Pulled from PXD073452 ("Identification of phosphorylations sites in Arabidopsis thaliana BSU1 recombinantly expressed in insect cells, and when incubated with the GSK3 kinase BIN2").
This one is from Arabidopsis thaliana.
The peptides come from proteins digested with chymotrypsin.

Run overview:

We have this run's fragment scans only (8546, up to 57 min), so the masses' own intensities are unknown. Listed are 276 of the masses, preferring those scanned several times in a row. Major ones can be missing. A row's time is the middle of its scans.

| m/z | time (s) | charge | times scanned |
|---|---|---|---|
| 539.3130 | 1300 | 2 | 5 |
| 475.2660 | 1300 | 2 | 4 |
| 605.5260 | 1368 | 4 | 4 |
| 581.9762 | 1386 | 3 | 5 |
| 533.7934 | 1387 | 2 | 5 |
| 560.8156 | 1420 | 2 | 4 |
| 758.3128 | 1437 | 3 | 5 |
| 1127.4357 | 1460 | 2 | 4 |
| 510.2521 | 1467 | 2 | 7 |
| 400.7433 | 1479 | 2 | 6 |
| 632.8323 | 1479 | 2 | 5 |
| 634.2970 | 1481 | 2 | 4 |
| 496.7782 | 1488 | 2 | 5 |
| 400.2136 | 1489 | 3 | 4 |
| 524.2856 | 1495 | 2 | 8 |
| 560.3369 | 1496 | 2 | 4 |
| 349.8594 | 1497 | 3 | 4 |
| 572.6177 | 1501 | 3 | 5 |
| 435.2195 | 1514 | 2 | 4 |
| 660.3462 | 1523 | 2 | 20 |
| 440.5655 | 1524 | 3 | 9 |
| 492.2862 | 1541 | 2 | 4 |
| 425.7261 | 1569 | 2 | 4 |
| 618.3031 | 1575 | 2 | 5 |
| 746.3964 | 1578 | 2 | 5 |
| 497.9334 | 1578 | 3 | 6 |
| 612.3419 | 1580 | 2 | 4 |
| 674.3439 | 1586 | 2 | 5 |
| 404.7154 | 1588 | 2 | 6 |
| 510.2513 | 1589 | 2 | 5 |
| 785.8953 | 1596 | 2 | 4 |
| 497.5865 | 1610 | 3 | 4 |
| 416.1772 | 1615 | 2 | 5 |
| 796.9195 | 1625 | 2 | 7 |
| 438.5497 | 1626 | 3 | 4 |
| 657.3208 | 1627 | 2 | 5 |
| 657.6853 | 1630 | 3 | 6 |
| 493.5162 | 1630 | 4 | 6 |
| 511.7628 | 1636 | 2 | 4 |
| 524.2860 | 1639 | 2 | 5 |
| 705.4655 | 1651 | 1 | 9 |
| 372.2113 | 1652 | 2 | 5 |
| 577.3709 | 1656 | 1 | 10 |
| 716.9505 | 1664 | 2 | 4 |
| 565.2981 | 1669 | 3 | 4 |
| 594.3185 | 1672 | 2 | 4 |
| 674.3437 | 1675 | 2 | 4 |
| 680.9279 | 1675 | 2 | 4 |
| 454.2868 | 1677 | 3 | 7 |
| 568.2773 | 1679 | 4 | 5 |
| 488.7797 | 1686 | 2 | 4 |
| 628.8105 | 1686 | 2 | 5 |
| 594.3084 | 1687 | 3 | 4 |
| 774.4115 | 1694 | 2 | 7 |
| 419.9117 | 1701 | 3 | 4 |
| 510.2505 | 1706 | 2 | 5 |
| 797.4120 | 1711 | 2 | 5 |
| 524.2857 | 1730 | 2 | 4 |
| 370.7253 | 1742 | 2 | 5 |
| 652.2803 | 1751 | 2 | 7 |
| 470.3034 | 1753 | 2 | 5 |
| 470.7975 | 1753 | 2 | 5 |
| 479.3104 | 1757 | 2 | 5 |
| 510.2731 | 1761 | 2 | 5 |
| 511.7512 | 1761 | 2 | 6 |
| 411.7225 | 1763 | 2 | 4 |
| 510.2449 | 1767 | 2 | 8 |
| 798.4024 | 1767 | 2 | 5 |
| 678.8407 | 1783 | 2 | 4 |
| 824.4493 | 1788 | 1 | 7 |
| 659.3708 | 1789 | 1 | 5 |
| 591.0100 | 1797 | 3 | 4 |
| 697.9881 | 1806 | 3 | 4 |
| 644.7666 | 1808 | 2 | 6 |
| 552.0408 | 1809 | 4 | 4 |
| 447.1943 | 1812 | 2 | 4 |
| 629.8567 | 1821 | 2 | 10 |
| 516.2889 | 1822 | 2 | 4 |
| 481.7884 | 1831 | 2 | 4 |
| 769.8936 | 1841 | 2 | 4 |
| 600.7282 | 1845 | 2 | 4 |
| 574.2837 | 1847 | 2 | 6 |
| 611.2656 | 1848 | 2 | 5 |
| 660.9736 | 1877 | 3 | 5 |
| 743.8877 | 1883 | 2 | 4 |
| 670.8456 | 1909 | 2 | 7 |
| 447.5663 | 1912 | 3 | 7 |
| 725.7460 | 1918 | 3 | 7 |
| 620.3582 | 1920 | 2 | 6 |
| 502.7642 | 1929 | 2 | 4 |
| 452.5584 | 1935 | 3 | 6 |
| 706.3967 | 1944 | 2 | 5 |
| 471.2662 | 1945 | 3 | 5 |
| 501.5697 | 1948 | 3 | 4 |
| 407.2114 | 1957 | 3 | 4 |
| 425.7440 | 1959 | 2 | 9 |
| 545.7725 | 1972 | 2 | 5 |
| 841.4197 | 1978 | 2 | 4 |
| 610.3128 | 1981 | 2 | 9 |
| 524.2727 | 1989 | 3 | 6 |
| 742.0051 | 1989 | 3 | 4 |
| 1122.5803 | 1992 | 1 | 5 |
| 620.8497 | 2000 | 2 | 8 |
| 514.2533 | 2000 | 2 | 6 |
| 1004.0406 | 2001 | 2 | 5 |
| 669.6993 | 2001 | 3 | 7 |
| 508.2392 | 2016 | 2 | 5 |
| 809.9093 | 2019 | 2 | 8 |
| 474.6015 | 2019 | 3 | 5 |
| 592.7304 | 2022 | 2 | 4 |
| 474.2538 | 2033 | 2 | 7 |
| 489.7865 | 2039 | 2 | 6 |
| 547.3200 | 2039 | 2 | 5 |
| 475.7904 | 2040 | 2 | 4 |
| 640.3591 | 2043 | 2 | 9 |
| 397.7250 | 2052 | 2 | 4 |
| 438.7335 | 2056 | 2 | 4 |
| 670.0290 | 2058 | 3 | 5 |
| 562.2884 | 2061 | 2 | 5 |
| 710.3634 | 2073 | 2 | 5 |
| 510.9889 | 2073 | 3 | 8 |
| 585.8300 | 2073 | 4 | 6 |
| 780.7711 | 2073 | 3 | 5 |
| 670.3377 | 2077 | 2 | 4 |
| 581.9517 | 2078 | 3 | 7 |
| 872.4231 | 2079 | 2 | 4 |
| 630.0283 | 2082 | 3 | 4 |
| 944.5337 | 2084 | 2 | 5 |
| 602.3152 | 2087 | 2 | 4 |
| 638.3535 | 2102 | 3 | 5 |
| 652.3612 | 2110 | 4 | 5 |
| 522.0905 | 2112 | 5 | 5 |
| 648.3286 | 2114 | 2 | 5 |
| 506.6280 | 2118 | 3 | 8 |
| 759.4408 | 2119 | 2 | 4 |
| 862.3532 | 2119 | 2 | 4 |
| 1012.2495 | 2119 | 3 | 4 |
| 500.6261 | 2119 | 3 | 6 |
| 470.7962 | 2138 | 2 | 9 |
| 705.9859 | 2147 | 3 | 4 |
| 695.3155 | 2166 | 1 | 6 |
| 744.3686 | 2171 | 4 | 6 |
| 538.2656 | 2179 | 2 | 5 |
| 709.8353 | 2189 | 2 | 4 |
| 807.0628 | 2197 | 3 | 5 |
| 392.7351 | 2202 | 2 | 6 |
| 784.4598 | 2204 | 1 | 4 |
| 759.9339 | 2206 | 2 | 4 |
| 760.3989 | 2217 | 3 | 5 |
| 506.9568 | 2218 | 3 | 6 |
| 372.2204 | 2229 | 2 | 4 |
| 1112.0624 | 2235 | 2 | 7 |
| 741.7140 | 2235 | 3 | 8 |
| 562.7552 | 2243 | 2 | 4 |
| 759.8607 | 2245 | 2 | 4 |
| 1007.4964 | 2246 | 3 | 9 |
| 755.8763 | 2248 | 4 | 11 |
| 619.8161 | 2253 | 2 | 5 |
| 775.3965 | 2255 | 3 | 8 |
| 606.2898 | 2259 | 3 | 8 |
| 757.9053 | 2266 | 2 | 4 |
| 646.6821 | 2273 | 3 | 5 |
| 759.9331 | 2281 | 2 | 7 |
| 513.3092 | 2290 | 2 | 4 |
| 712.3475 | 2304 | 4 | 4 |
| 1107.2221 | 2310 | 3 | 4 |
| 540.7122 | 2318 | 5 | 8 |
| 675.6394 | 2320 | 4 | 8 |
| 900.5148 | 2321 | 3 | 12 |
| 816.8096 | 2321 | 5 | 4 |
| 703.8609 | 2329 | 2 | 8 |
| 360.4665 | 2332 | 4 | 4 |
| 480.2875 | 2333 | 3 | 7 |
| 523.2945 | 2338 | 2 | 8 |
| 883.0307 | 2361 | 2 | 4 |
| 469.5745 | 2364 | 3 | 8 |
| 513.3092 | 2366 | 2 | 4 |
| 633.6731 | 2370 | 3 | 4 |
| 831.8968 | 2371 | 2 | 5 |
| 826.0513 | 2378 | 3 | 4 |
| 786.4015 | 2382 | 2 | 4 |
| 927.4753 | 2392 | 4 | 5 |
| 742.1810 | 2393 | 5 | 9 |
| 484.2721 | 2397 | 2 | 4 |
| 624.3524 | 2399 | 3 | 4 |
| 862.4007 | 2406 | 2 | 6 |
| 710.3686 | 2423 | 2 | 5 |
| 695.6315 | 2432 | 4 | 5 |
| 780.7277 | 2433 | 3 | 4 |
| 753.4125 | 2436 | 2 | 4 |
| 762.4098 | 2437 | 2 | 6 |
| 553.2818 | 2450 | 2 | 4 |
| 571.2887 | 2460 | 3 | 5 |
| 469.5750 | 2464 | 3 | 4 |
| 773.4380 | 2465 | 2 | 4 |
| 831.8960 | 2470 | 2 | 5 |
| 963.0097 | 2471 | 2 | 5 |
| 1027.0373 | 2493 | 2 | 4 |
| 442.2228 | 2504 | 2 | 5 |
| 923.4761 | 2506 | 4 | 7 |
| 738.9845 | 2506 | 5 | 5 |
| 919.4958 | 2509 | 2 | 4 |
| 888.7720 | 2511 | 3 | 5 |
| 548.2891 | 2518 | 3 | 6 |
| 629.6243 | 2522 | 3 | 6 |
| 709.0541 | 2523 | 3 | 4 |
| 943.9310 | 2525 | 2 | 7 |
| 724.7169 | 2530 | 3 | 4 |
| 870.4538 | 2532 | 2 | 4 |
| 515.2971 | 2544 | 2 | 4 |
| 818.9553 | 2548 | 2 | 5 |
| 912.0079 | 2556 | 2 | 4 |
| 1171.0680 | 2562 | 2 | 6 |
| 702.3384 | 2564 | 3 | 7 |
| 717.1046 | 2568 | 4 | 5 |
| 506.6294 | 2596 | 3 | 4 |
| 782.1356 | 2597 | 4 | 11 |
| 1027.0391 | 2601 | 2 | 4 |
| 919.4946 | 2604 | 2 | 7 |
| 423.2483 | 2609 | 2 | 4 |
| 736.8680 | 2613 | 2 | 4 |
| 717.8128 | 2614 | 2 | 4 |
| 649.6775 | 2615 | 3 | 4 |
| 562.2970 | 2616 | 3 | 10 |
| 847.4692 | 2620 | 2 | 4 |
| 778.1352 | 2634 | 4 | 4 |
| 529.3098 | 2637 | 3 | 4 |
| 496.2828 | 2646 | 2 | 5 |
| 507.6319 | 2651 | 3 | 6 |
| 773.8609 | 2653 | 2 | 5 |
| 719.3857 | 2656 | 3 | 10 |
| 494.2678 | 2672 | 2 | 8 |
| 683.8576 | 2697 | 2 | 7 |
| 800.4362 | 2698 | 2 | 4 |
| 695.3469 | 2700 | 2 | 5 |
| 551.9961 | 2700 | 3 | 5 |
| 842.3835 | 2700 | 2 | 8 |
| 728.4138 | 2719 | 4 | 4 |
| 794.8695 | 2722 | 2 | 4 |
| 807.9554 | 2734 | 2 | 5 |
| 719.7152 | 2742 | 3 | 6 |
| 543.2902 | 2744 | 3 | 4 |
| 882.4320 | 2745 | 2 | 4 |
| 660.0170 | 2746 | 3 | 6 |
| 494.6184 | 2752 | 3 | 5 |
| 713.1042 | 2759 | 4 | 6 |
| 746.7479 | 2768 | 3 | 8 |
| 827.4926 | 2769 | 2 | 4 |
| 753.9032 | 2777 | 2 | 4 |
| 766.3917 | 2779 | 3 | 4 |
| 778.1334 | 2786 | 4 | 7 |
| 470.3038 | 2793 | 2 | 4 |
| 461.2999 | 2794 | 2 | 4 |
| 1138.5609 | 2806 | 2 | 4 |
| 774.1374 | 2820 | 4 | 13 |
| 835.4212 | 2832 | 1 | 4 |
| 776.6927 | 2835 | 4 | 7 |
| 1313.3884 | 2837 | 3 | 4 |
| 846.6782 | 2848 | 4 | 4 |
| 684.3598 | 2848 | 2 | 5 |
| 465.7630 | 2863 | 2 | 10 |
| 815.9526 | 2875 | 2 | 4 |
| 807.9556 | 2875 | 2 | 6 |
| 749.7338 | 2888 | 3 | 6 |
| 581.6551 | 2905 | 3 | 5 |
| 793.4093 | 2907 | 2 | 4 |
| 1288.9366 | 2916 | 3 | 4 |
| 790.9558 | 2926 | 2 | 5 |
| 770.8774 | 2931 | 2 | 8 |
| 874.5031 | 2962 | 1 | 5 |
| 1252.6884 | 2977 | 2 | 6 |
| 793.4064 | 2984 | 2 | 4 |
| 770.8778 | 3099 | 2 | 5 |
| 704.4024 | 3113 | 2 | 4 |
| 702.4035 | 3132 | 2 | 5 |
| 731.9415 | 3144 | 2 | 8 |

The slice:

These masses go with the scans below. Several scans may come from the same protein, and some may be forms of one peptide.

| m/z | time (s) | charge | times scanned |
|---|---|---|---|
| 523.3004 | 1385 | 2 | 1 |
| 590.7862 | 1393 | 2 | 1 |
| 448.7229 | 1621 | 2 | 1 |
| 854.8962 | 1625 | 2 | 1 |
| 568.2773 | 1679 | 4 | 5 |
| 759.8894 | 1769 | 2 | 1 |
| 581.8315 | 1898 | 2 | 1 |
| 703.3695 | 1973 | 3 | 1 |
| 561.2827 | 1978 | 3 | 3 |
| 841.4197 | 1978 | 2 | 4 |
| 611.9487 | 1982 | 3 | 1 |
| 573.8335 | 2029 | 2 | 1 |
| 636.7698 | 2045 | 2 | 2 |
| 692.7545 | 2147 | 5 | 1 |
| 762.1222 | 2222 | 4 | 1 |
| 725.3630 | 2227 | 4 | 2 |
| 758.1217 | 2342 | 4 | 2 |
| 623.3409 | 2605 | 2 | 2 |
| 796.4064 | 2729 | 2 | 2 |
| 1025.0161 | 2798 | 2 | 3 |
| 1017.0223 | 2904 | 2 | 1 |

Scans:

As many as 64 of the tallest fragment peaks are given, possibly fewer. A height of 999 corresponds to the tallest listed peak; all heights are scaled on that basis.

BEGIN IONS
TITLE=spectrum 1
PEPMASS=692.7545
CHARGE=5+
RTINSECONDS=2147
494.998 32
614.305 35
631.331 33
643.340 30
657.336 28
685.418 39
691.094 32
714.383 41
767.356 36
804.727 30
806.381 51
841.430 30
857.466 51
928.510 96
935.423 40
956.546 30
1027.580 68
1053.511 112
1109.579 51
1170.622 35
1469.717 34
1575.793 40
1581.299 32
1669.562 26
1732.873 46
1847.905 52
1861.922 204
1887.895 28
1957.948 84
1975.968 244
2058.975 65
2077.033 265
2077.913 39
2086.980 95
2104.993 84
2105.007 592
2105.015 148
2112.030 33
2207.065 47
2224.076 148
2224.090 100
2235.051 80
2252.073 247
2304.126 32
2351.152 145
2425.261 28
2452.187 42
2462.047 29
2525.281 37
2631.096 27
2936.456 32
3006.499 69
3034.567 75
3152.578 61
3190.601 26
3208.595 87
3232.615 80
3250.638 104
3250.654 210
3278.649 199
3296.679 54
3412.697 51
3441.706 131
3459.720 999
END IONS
What each peak is:
y7+: 767.356
b6+: 806.381
b7+: 935.423
y10+: 1109.579
b26++: 1575.793
b14+: 1732.873
b15+: 1861.922
b16-H2O+: 1957.948
b16+: 1975.968
b17-H2O+: 2086.980
b17+: 2105.007
a18+: 2224.076
b18-NH3+: 2235.051
b18+: 2252.073
b19+: 2351.152
b20+: 2452.187
y22+: 2525.281
b24+: 2936.456
b27-NH3+: 3190.601
a28+: 3250.654
b28+: 3278.649
parent+: 3459.720
Call: RNKYEDEINKRTNAENEFVTIKKDVDGAY (0.99)

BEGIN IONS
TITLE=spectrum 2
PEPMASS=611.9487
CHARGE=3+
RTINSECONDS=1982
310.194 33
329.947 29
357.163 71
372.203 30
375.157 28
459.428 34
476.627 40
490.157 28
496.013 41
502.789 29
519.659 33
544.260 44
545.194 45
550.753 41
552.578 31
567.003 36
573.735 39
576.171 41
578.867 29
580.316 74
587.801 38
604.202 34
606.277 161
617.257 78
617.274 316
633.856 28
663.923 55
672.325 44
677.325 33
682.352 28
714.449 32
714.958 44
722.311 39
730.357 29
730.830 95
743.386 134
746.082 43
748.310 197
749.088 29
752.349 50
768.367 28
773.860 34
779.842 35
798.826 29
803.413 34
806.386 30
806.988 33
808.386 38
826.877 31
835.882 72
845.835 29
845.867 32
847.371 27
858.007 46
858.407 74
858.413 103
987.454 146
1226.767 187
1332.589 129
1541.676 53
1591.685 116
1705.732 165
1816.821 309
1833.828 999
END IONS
What each peak is:
b3-NH3+: 357.163
y5++: 372.203
y4+: 580.316
parent-NH3+++: 606.277
b5+: 617.274
y11-NH3++: 722.311
y11++: 730.830
y5+: 743.386
b6+: 748.310
b13++: 826.877
b7+: 847.371
y6+: 858.413
y7+: 987.454
y10+: 1332.589
y12+: 1591.685
y13+: 1705.732
parent+: 1833.828
Call: KNMQDMVEDYRNKY (0.99)

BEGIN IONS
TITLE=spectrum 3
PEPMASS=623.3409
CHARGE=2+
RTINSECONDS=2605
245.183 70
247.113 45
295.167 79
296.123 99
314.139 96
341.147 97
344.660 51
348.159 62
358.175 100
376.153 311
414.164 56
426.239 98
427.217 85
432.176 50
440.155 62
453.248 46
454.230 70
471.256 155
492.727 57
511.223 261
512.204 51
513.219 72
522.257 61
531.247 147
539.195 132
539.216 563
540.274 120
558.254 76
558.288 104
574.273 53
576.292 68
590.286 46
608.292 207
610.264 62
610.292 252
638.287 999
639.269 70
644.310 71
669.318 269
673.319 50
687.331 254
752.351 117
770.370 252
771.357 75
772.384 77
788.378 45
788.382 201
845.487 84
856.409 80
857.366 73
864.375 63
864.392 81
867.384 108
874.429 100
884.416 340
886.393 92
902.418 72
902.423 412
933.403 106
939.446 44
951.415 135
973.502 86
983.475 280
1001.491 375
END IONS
What each peak is:
y2+: 245.183
b3-NH3+: 341.147
b3+: 358.175
b4-H2O+: 453.248
b4-NH3+: 454.230
b4+: 471.256
b5-H2O+: 540.274
b5+: 558.288
b6-H2O+: 669.318
b6+: 687.331
b7-H2O+: 770.370
b7-NH3+: 771.357
b7+: 788.378
a8+: 874.429
b8-H2O+: 884.416
b8+: 902.423
b9-H2O+: 983.475
b9+: 1001.491
Call: QTQISETNVIL (0.99)

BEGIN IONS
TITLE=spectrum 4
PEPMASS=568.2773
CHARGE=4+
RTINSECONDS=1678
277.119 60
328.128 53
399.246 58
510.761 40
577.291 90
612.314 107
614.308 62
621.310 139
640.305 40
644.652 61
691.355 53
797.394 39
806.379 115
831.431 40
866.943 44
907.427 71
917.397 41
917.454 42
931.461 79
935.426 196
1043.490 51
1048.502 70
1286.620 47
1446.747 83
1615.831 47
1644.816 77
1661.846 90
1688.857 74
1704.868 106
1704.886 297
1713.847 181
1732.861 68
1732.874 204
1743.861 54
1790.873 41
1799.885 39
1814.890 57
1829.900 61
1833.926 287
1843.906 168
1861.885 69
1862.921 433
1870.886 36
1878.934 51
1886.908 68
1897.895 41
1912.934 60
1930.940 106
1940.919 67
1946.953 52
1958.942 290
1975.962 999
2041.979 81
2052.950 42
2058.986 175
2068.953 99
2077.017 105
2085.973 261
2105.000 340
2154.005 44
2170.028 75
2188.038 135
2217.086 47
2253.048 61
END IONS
Relative to scan 1, the neutral mass is about 1189.66 Da lighter. Recurring here: scan 1's b6+, b7+, b14+, b16+ and b17+.
What each peak is:
y2-H2O+: 277.119
b3+: 399.246
b15+++: 621.310
b5+: 691.355
b6+: 806.379
b13++: 831.431
b14++: 866.943
a7+: 907.427
b15++: 931.461
b7+: 935.426
b8+: 1048.502
b11+: 1446.747
b13-NH3+: 1644.816
b13+: 1661.846
a14+: 1704.886
b14+: 1732.874
b15-H2O+: 1843.906
b16-NH3+: 1958.942
b16+: 1975.962
a17+: 2077.017
b17+: 2105.000
Call: RNKYEDEINKRTNAENEF (0.99)

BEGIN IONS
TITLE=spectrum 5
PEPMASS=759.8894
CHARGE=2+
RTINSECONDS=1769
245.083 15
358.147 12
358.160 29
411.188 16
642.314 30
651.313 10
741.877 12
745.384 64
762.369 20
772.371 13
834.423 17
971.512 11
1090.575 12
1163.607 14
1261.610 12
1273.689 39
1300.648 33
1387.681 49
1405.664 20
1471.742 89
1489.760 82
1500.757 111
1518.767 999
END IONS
What each peak is:
b3+: 358.160
b4-H2O+: 411.188
b12-NH3++: 642.314
b7+: 772.371
y8+: 834.423
b9+: 971.512
y10+: 1090.575
b12+: 1300.648
b13+: 1387.681
parent+: 1518.767
Call: EDIAQKSKAEAESL (0.90)

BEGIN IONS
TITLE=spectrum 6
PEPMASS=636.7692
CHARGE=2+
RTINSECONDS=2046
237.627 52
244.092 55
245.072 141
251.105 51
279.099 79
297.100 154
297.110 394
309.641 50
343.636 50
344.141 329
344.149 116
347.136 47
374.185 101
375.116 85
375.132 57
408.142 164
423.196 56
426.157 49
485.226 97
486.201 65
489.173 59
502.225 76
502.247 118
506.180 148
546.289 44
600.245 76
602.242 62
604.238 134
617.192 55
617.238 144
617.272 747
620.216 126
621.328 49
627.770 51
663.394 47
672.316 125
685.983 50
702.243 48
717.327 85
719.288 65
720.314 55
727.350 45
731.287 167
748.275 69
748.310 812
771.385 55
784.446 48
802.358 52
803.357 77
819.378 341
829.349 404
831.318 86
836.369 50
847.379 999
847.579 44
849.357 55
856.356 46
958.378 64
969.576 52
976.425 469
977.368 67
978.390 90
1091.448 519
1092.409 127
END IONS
Against scan 2, the neutral mass is about 561.30 Da lighter. The peaks in common include scan 2's b5+, b6+ and b7+. Moved by the same mass: that scan's y6+ to 297.110 (y2+ here), y7+ to 426.157 (y3+ here).
What each peak is:
int QD: 244.092
y2-H2O+: 279.099
y2+: 297.110
b3+: 374.185
int MQD: 375.132
y3-H2O+: 408.142
y3+: 426.157
b4-NH3+: 485.226
int NMQD: 489.173
b4+: 502.247
b5-NH3+: 600.245
b5+: 617.272
parent-H2O++: 627.770
a6+: 720.314
b6-NH3+: 731.287
b6+: 748.310
b7+: 847.379
b8+: 976.425
b9+: 1091.448
Call: KNMQDMVEDY (0.99)

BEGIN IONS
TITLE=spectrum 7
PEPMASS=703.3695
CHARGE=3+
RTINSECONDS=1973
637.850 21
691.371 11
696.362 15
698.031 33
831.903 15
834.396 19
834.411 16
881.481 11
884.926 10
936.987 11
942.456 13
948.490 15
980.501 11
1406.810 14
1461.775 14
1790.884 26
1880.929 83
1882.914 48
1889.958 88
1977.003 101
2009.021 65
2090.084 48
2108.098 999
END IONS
Against scan 5, this peptide measures about 589.32 Da heavier. Shared peaks include scan 5's y8+. Shifted by that mass: that scan's b12+ to 1889.958 (b17+ here), b13+ to 1977.003 (b18+ here).
What each peak is:
b11++: 637.850
b7+: 834.396
y8+: 834.411
b17-NH3++: 936.987
b18-NH3++: 980.501
y17+: 1880.929
b17+: 1889.958
b18+: 1977.003
y18+: 2009.021
parent+: 2108.098
Call: VKAQYEDIAQKSKAEAESL (0.90)

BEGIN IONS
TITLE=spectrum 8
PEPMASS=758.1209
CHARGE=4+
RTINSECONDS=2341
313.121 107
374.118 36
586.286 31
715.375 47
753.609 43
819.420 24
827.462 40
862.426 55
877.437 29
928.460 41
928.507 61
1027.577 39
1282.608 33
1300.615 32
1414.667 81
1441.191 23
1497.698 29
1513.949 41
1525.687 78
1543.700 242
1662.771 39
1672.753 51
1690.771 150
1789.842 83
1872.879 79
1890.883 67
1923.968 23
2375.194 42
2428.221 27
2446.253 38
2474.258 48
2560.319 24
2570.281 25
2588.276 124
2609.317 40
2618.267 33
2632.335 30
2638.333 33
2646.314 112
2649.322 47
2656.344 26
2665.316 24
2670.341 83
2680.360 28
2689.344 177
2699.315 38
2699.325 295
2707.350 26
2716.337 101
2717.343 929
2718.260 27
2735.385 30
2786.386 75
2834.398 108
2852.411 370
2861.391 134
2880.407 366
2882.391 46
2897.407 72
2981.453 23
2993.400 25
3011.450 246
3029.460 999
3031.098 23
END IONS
What each peak is:
y2+: 313.121
b3+: 374.118
b10++: 586.286
parent-H2O++++: 753.609
b11-H2O+: 1282.608
b11+: 1300.615
b12+: 1414.667
b13-H2O+: 1525.687
b13+: 1543.700
a14+: 1662.771
b14-H2O+: 1672.753
b14+: 1690.771
b15+: 1789.842
b16-H2O+: 1872.879
b16+: 1890.883
b20+: 2375.194
a21+: 2446.253
b21+: 2474.258
y23-H2O+: 2638.333
b23+: 2646.314
y23+: 2656.344
a24+: 2689.344
b24-H2O+: 2699.325
b24+: 2717.343
a25+: 2852.411
b25+: 2880.407
y25-H2O+: 2882.391
parent+: 3029.460
Call: EDEINKRTNAENEFVTIKKDVDGAYM (0.99)

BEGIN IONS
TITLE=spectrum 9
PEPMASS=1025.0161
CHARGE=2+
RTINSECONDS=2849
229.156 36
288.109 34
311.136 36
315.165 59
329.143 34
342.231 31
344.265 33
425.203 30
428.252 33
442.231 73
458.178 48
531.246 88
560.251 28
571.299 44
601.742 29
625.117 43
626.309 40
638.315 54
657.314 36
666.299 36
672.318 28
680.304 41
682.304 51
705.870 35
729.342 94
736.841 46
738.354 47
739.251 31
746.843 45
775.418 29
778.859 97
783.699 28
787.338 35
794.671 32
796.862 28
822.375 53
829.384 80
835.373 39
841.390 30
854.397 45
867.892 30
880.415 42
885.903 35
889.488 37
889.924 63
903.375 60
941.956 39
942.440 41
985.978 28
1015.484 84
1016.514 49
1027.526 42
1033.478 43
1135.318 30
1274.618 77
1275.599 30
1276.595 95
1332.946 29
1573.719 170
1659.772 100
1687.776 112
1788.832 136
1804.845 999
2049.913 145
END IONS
What each peak is:
b3-H2O+: 311.136
int TNV: 315.165
b3+: 329.143
b4-NH3+: 425.203
int TNVI: 428.252
b4+: 442.231
b6+: 657.314
y7+: 775.418
b7-NH3+: 787.338
parent-NH3++: 1016.514
b9+: 1033.478
b11+: 1274.618
b14-H2O+: 1573.719
b15-H2O+: 1687.776
b16+: 1804.845
Call: QAELSQM(ox)QTQISETNVIL (0.90)

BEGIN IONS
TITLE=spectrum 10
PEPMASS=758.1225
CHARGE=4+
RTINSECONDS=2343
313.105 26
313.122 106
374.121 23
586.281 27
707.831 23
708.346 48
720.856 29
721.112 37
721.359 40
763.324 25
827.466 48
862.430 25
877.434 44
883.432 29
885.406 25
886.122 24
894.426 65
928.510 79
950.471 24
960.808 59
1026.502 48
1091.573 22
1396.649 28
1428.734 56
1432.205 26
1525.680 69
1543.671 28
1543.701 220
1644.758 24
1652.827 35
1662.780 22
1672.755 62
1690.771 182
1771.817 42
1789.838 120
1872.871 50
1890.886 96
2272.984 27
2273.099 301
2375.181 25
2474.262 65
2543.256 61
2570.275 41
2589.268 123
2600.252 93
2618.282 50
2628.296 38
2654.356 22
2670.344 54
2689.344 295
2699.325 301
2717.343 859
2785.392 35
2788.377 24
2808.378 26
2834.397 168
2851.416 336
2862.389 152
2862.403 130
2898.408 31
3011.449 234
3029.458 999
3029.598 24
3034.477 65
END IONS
The same precursor as scan 8 and at about the same time. Shared peaks include that scan's b13+, b14+, b15+, b16+, b20+, b21+, b24+ and y2+.
What each peak is:
y2+: 313.122
b3+: 374.121
b12++: 707.831
y23+++: 886.122
b25+++: 960.808
y9+: 1026.502
b12-H2O+: 1396.649
b25-NH3++: 1432.205
b13-H2O+: 1525.680
b13+: 1543.701
a14+: 1662.780
b14-H2O+: 1672.755
b14+: 1690.771
b15-H2O+: 1771.817
b15+: 1789.838
b16-H2O+: 1872.871
b16+: 1890.886
b20+: 2375.181
b21+: 2474.262
y22+: 2543.256
b22+: 2589.268
b23-H2O+: 2628.296
a24+: 2689.344
b24-H2O+: 2699.325
b24+: 2717.343
y24+: 2785.392
b25-H2O+: 2862.389
parent+: 3029.458
Call: EDEINKRTNAENEFVTIKKDVDGAYM (0.99)

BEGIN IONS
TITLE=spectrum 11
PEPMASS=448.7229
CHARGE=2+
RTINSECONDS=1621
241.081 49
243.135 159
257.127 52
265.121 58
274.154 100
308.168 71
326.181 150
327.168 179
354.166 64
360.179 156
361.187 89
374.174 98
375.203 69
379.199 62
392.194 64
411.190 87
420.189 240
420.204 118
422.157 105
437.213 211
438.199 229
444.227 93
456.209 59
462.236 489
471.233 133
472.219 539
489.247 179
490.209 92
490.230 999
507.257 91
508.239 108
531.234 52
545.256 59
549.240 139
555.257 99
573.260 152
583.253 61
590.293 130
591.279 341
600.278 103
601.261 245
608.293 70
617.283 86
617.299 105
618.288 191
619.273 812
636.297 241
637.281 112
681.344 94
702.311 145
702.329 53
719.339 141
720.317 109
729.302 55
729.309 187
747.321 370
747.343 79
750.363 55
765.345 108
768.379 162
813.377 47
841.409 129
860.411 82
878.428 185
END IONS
What each peak is:
y2-H2O+: 243.135
b3-H2O+: 326.181
b3-NH3+: 327.168
int SKY-H2O: 361.187
b6-H2O++: 374.174
int SKY: 379.199
int YEE: 422.157
b4-H2O+: 489.247
b4-NH3+: 490.230
b4+: 507.257
int SKYE: 508.239
b5-H2O+: 618.288
b5-NH3+: 619.273
b5+: 636.297
y5+: 681.344
b6-H2O+: 747.321
y6-H2O+: 750.363
b6+: 765.345
y6+: 768.379
Call: QSKYEEL (0.99)

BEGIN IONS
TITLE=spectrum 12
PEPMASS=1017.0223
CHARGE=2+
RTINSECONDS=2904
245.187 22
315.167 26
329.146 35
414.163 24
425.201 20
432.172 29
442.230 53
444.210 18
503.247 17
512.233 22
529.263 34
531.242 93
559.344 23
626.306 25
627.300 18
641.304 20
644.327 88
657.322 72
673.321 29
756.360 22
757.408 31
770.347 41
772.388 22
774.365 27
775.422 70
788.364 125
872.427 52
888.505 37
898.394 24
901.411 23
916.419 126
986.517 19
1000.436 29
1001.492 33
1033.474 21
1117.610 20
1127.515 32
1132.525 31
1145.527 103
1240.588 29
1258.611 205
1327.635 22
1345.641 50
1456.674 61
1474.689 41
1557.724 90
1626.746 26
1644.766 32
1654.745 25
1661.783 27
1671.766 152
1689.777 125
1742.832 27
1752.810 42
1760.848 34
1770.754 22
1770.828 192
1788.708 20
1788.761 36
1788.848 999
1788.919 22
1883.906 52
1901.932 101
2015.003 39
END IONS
Against scan 9, this peptide measures about 15.99 Da lighter. The peaks in common include that scan's b3+, b4+, b6+ and y7+. Shifted by that mass: that scan's b11+ to 1258.611, b16+ to 1788.848.
What each peak is:
y2+: 245.187
int TNV: 315.167
b3+: 329.146
b4-NH3+: 425.201
int SETN: 432.172
b4+: 442.230
int ETNV: 444.210
b5-NH3+: 512.233
b5+: 529.263
y5+: 559.344
b6+: 657.322
y7-H2O+: 757.408
b7-H2O+: 770.347
y7+: 775.422
b7+: 788.364
y8+: 888.505
b8+: 916.419
b9-NH3+: 1000.436
y10+: 1117.610
b10-H2O+: 1127.515
b10+: 1145.527
b11+: 1258.611
b12-H2O+: 1327.635
b12+: 1345.641
b13-H2O+: 1456.674
b13+: 1474.689
b14-H2O+: 1557.724
a15+: 1661.783
b15-H2O+: 1671.766
b15+: 1689.777
a16+: 1760.848
b16-H2O+: 1770.828
b16+: 1788.848
b17-H2O+: 1883.906
b17+: 1901.932
Call: QAELSQMQTQISETNVIL (0.99)

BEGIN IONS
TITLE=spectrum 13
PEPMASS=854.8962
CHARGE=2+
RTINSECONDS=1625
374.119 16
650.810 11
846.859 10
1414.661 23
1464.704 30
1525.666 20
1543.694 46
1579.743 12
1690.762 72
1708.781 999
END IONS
Relative to scan 4, the neutral mass is about 561.30 Da lighter. Shifted by that mass, divided by the ion's charge: that scan's b7+ to 374.119 (b3+ here), b15++ to 650.810 (b11++ here), b16+ to 1414.661 (b12+ here), b17+ to 1543.694 (b13+ here).
What each peak is:
b3+: 374.119
b11++: 650.810
b12+: 1414.661
y12+: 1464.704
b13-H2O+: 1525.666
b13+: 1543.694
y13+: 1579.743
parent+: 1708.781
Call: EDEINKRTNAENEF (0.90)

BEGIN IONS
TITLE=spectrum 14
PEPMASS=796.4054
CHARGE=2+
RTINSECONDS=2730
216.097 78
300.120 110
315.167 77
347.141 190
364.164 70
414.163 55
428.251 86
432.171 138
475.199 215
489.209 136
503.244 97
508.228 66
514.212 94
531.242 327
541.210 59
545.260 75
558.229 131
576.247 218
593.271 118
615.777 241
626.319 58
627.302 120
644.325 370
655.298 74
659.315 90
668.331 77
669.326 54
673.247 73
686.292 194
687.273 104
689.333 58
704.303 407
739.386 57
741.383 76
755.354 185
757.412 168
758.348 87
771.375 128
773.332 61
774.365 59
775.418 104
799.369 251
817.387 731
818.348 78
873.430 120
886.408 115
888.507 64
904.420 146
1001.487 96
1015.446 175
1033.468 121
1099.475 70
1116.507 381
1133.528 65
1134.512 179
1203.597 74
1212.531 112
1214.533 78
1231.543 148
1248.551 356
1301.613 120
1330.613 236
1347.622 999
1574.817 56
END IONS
Compared with scan 3, the neutral mass is about 346.13 Da heavier. Moved by the same mass: that scan's b3+ to 704.303 (b6+ here), b4+ to 817.387 (b7+ here), b5+ to 904.420 (b8+ here), b6+ to 1033.468 (b9+ here), b7+ to 1134.512 (b10+ here).
What each peak is:
b2+: 216.097
int TNV: 315.167
b3+: 347.141
int TNVI: 428.251
int SETN: 432.171
b4+: 475.199
b5-H2O+: 558.229
b5+: 576.247
b6-H2O+: 686.292
b6-NH3+: 687.273
b6+: 704.303
y7-H2O+: 757.412
y7+: 775.418
b7-H2O+: 799.369
b7+: 817.387
b8-H2O+: 886.408
y8+: 888.507
b8+: 904.420
b9-H2O+: 1015.446
b9+: 1033.468
b10-H2O+: 1116.507
b10+: 1134.512
b11-NH3+: 1231.543
b11+: 1248.551
b12-NH3+: 1330.613
b12+: 1347.622
Call: SQMQTQISETNVIL (0.99)

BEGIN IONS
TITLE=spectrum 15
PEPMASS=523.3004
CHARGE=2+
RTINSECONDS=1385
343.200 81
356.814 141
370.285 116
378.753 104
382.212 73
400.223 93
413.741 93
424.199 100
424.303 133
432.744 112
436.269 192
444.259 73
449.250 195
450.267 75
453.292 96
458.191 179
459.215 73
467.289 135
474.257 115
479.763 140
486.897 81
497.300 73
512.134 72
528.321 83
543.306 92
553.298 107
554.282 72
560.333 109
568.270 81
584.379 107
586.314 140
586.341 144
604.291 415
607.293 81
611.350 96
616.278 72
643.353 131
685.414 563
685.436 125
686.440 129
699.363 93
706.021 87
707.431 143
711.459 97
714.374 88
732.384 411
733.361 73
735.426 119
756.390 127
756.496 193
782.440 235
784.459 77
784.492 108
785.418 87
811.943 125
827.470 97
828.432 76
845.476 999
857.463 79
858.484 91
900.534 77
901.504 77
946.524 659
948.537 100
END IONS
What each peak is:
int KDV: 343.200
b8++: 450.267
y5-H2O+: 458.191
y6+: 604.291
b6+: 685.414
y7-H2O+: 714.374
y7+: 732.384
a7+: 756.496
b7+: 784.492
y8-H2O+: 827.470
y8-NH3+: 828.432
y8+: 845.476
y9+: 946.524
Call: VTIKKDVDGA (0.99)

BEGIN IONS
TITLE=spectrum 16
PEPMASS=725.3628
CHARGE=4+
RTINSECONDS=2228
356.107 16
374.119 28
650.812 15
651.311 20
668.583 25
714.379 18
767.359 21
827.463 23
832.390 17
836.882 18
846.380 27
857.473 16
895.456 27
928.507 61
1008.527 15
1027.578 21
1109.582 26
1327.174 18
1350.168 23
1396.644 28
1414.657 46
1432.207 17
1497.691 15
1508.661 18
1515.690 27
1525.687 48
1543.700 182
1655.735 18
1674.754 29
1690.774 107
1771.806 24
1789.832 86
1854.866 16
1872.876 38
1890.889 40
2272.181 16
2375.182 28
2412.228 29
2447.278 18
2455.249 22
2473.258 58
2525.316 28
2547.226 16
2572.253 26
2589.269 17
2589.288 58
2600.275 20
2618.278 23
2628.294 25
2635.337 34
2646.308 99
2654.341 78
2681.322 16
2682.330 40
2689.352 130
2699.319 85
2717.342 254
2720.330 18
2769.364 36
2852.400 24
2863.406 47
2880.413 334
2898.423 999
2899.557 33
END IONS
Relative to scan 8, this peptide measures about 131.03 Da lighter. The peaks in common include that scan's b12+, b13+, b14+, b15+, b16+, b20+, b23+ and b24+. Shifted by that mass: that scan's y23+ to 2525.316 (y22+ here).
What each peak is:
b3-H2O+: 356.107
b3+: 374.119
b11++: 650.812
b11++ 13C: 651.311
y7+: 767.359
b14-H2O++: 836.882
y8+: 895.456
y9+: 1008.527
y10+: 1109.582
b24-H2O++: 1350.168
b12-H2O+: 1396.644
b12+: 1414.657
b13-H2O+: 1525.687
b13+: 1543.700
b14+: 1690.774
b15-H2O+: 1771.806
b15+: 1789.832
b16-H2O+: 1872.876
b16+: 1890.889
b20+: 2375.182
y21+: 2412.228
y22+: 2525.316
b22-NH3+: 2572.253
b22+: 2589.288
b23-H2O+: 2628.294
b23+: 2646.308
y23+: 2654.341
a24+: 2689.352
b24-H2O+: 2699.319
b24+: 2717.342
y24+: 2769.364
parent+: 2898.423
Call: EDEINKRTNAENEFVTIKKDVDGAY (0.99)

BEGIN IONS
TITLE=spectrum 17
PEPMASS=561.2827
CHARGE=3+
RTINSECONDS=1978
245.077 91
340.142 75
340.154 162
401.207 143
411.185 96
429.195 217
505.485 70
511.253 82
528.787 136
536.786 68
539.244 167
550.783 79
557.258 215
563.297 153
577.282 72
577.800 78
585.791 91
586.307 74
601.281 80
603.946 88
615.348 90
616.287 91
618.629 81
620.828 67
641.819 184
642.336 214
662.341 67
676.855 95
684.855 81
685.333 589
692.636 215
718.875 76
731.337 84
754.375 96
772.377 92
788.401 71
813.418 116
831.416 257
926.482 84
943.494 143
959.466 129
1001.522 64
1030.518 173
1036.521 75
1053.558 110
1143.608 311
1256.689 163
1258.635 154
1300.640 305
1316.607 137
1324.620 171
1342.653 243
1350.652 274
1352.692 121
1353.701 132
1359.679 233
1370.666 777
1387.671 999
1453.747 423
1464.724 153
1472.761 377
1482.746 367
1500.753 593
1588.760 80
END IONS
Compared with scan 5, the neutral mass is about 163.06 Da heavier. Shared peaks include that scan's b7+, b12+ and b13+.
What each peak is:
b2+: 245.077
b3-H2O+: 340.154
b4-H2O+: 411.185
b4+: 429.195
b5-H2O+: 539.244
b10++: 550.783
b5+: 557.258
y10++: 563.297
b11++: 586.307
b12-H2O++: 641.819
b13-H2O++: 685.333
b7-H2O+: 754.375
b7+: 772.377
b12+: 1300.640
a13+: 1359.679
b13+: 1387.671
a14+: 1472.761
b14-H2O+: 1482.746
b14+: 1500.753
Call: EDIAQKSKAEAESLY (0.99)

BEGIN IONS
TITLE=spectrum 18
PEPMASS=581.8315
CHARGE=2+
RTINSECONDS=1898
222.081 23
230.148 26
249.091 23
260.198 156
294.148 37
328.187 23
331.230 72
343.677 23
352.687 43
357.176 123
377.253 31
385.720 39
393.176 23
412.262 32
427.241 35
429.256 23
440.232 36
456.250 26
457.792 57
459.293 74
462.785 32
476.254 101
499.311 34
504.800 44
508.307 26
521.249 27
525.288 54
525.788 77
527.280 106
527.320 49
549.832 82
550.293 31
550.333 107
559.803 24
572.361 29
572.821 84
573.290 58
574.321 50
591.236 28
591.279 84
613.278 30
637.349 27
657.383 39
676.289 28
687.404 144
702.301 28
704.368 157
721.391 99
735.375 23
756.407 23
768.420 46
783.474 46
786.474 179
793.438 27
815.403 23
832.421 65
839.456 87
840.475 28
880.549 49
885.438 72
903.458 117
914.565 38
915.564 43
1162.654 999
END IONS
What each peak is:
b2+: 249.091
y2+: 260.198
int VDL: 328.187
y3+: 331.230
b6-H2O++: 343.677
b6++: 352.687
int DLQ: 357.176
y8++: 457.792
y4+: 459.293
b4+: 476.254
y9-H2O++: 499.311
y9++: 508.307
b5-CH4SO+: 527.280
parent-CH4SO++: 549.832
parent-CH4SO++ 13C: 550.333
parent-H2O++: 572.821
b5+: 591.279
y6+: 687.404
b6+: 704.368
b7-CH4SO+: 768.420
y7+: 786.474
b7-NH3+: 815.403
b7+: 832.421
b8-H2O+: 885.438
b8+: 903.458
y8+: 914.565
y8+ 13C: 915.564
parent+: 1162.654
Call: M(ox)TKVDLQAKL (0.99)

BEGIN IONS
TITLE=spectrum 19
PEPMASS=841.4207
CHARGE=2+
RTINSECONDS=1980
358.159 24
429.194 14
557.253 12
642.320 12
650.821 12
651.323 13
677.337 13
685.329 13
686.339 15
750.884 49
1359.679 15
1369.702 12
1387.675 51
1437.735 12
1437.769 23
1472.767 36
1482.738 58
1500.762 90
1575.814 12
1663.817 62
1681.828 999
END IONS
Same neutral mass as scan 17, at another charge and at about the same time. Recurring here: scan 17's b4+, b5+, b13+ and b14+.
What each peak is:
b3+: 358.159
b4+: 429.194
b5+: 557.253
b12-NH3++: 642.320
b12++: 650.821
b12++ 13C: 651.323
b13-H2O++: 685.329
b14++: 750.884
a13+: 1359.679
b13+: 1387.675
y13+: 1437.769
a14+: 1472.767
b14-H2O+: 1482.738
b14+: 1500.762
parent+: 1681.828
Call: EDIAQKSKAEAESLY (0.99)

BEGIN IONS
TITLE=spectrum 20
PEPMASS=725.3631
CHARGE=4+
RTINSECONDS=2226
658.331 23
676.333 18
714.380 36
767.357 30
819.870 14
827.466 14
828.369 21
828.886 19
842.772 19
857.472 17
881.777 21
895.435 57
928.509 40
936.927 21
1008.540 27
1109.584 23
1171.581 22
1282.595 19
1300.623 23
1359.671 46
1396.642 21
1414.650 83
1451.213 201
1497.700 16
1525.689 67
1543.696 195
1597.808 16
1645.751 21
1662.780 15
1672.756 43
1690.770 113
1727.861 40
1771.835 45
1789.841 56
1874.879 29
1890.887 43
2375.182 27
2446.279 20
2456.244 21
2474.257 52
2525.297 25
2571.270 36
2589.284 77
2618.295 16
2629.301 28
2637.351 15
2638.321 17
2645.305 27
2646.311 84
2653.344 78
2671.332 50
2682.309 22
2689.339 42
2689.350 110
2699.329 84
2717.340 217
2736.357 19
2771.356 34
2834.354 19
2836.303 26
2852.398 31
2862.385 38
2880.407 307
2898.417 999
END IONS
The same precursor as scan 16 and at about the same time. Recurring here: scan 16's b20+, b22+, b23+, b24+, y7+, y9+, y10+ and y22+.
What each peak is:
y7+: 767.357
b16-H2O++: 936.927
y9+: 1008.540
y10+: 1109.584
b10+: 1171.581
b11-H2O+: 1282.595
b11+: 1300.623
b12-H2O+: 1396.642
b12+: 1414.650
b13-H2O+: 1525.689
b13+: 1543.696
a14+: 1662.780
b14-H2O+: 1672.756
b14+: 1690.770
y15+: 1727.861
b15-H2O+: 1771.835
b15+: 1789.841
b16+: 1890.887
b20+: 2375.182
b21-H2O+: 2456.244
b21+: 2474.257
y22+: 2525.297
b22-H2O+: 2571.270
b22+: 2589.284
a23+: 2618.295
b23-NH3+: 2629.301
y23-NH3+: 2637.351
b23+: 2646.311
a24+: 2689.350
b24-H2O+: 2699.329
b24+: 2717.340
parent+: 2898.417
Call: EDEINKRTNAENEFVTIKKDVDGAY (0.99)

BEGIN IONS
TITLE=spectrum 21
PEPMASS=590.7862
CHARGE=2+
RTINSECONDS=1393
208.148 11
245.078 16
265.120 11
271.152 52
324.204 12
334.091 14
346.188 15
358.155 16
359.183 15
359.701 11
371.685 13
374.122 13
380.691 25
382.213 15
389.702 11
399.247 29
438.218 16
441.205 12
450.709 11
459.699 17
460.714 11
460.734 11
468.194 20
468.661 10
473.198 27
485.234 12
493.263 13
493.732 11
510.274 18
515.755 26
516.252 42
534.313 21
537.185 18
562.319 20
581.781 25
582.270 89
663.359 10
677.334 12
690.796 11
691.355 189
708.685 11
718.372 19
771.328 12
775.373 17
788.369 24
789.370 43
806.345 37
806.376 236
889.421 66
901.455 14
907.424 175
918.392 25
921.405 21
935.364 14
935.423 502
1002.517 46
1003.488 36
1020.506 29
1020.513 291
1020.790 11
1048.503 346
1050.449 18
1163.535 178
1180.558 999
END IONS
Relative to scan 4, the neutral mass is about 1089.52 Da lighter. Recurring here: scan 4's b3+, b5+, b6+, b7+ and b8+.
What each peak is:
int ED: 245.078
b2+: 271.152
int EDE: 374.122
b3+: 399.247
b7-NH3++: 459.699
b8-H2O++: 515.755
b8-NH3++: 516.252
a4+: 534.313
int YEDE: 537.185
b4+: 562.319
parent-H2O++: 581.781
parent-NH3++: 582.270
a5+: 663.359
b5+: 691.355
b6-H2O+: 788.369
b6+: 806.376
a7+: 907.424
b7-NH3+: 918.392
b7+: 935.423
a8+: 1020.513
b8+: 1048.503
parent+: 1180.558
Call: RNKYEDEIN (0.99)

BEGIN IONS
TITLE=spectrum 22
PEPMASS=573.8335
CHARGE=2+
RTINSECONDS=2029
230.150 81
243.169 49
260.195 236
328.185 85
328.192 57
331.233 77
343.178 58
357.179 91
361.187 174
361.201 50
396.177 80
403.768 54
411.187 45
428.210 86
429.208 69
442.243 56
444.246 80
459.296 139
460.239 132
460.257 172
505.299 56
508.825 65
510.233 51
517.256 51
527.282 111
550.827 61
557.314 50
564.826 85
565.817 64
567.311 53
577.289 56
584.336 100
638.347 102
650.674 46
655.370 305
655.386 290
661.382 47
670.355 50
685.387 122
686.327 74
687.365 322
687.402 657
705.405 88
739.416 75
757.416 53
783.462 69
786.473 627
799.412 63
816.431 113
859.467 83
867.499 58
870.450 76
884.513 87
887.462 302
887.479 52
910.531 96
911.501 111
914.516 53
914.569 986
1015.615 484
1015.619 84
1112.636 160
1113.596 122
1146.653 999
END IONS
Relative to scan 18, the neutral mass is about 16.00 Da lighter. Recurring here: that scan's y2+, y3+, y4+, y6+, y7+ and y8+. Shifted by that mass: that scan's b4+ to 460.257, b7+ to 816.431, b8+ to 887.462.
What each peak is:
int TK: 230.150
y2-NH3+: 243.169
y2+: 260.195
int VDL: 328.185
y3+: 331.233
b3-H2O+: 343.178
int DLQ: 357.179
b3+: 361.187
int DLQA: 428.210
b4-H2O+: 442.243
int TKVD: 444.246
y4+: 459.296
b4+: 460.257
parent-H2O++: 564.826
b6-H2O+: 670.355
y6+: 687.402
y7+: 786.473
b7-NH3+: 799.412
b7+: 816.431
a8+: 859.467
b8-NH3+: 870.450
b8+: 887.462
y8+: 914.569
y9+: 1015.615
parent+: 1146.653
Call: MTKVDLQAKL (0.99)

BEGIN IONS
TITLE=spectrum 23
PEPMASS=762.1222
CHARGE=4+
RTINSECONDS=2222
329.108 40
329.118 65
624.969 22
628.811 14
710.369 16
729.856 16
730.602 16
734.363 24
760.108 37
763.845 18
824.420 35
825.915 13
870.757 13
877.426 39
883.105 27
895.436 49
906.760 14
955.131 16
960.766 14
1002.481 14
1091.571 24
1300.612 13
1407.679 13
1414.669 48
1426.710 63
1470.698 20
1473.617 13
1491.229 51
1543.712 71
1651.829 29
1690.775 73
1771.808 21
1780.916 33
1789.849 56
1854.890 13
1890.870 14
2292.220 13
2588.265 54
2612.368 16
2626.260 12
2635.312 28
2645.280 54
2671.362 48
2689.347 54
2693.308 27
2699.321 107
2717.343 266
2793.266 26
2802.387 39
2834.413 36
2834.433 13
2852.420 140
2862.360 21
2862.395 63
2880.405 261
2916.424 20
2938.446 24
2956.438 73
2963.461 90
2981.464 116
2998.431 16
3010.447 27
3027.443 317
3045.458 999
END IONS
Compared with scan 10, the neutral mass is about 16.00 Da heavier. The peaks in common include that scan's b13+, b14+, b15+, b16+ and b24+. Shifted by that mass: that scan's y2+ to 329.118.
What each peak is:
y2+: 329.118
y11++: 628.811
y25++++: 729.856
b13-NH3++: 763.845
b15++: 895.436
b17++: 1002.481
y10-CH4SO+: 1091.571
b11+: 1300.612
b12+: 1414.669
b13+: 1543.712
b14+: 1690.775
b15-H2O+: 1771.808
b15+: 1789.849
b16+: 1890.870
a24+: 2689.347
b24-H2O+: 2699.321
b24+: 2717.343
a25+: 2852.420
b25-H2O+: 2862.395
b25+: 2880.405
y25+: 2916.424
parent+: 3045.458
Call: EDEINKRTNAENEFVTIKKDVDGAYM(ox) (0.90)

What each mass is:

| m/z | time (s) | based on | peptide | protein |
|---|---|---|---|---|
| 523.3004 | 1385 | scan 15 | VTIKKDVDGA | KRT1 of Homo sapiens (or a close relative), a contaminant |
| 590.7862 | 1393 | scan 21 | RNKYEDEIN | KRT1 of Homo sapiens (or a close relative), a contaminant |
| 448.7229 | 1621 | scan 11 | QSKYEEL | KRT1 of Homo sapiens (or a close relative), a contaminant |
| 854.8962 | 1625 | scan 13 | EDEINKRTNAENEF | KRT1 of Homo sapiens (or a close relative), a contaminant |
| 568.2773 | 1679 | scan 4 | RNKYEDEINKRTNAENEF | KRT1 of Homo sapiens (or a close relative), a contaminant |
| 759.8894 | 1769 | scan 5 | EDIAQKSKAEAESL | KRT1 of Homo sapiens (or a close relative), a contaminant |
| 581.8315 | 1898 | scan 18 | M(ox)TKVDLQAKL | KRT1 of Homo sapiens (or a close relative), a contaminant |
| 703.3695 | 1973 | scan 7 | VKAQYEDIAQKSKAEAESL | KRT1 of Homo sapiens (or a close relative), a contaminant |
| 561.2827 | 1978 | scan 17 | EDIAQKSKAEAESLY | KRT1 of Homo sapiens (or a close relative), a contaminant |
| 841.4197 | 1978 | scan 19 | EDIAQKSKAEAESLY | KRT1 of Homo sapiens (or a close relative), a contaminant |
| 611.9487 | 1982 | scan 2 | KNMQDMVEDYRNKY | KRT1 of Homo sapiens (or a close relative), a contaminant |
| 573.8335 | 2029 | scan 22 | MTKVDLQAKL | KRT1 of Homo sapiens (or a close relative), a contaminant |
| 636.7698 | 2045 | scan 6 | KNMQDMVEDY | KRT1 of Homo sapiens (or a close relative), a contaminant |
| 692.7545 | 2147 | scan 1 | RNKYEDEINKRTNAENEFVTIKKDVDGAY | KRT1 of Homo sapiens (or a close relative), a contaminant |
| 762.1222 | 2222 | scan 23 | EDEINKRTNAENEFVTIKKDVDGAYM(ox) | KRT1 of Homo sapiens (or a close relative), a contaminant |
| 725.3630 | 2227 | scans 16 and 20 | EDEINKRTNAENEFVTIKKDVDGAY | KRT1 of Homo sapiens (or a close relative), a contaminant |
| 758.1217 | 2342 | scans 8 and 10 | EDEINKRTNAENEFVTIKKDVDGAYM | KRT1 of Homo sapiens (or a close relative), a contaminant |
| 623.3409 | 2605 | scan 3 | QTQISETNVIL | KRT1 of Homo sapiens (or a close relative), a contaminant |
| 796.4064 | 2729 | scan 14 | SQMQTQISETNVIL | KRT1 of Homo sapiens (or a close relative), a contaminant |
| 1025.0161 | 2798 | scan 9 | QAELSQM(ox)QTQISETNVIL | KRT1 of Homo sapiens (or a close relative), a contaminant |
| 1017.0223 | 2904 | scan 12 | QAELSQMQTQISETNVIL | KRT1 of Homo sapiens (or a close relative), a contaminant |

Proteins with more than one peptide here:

- Scans 1, 2, 3, 4, 5, 6, 7, 8, 9, 10, 11, 12, 13, 14, 15, 16, 17, 18, 19, 20, 21, 22 and 23: 17 peptides of Keratin, type II cytoskeletal 1 (KRT1, P04264, Homo sapiens), a common contaminant. These scans cover residues 257-305, 320-337 and 354-380 of its 644 residues.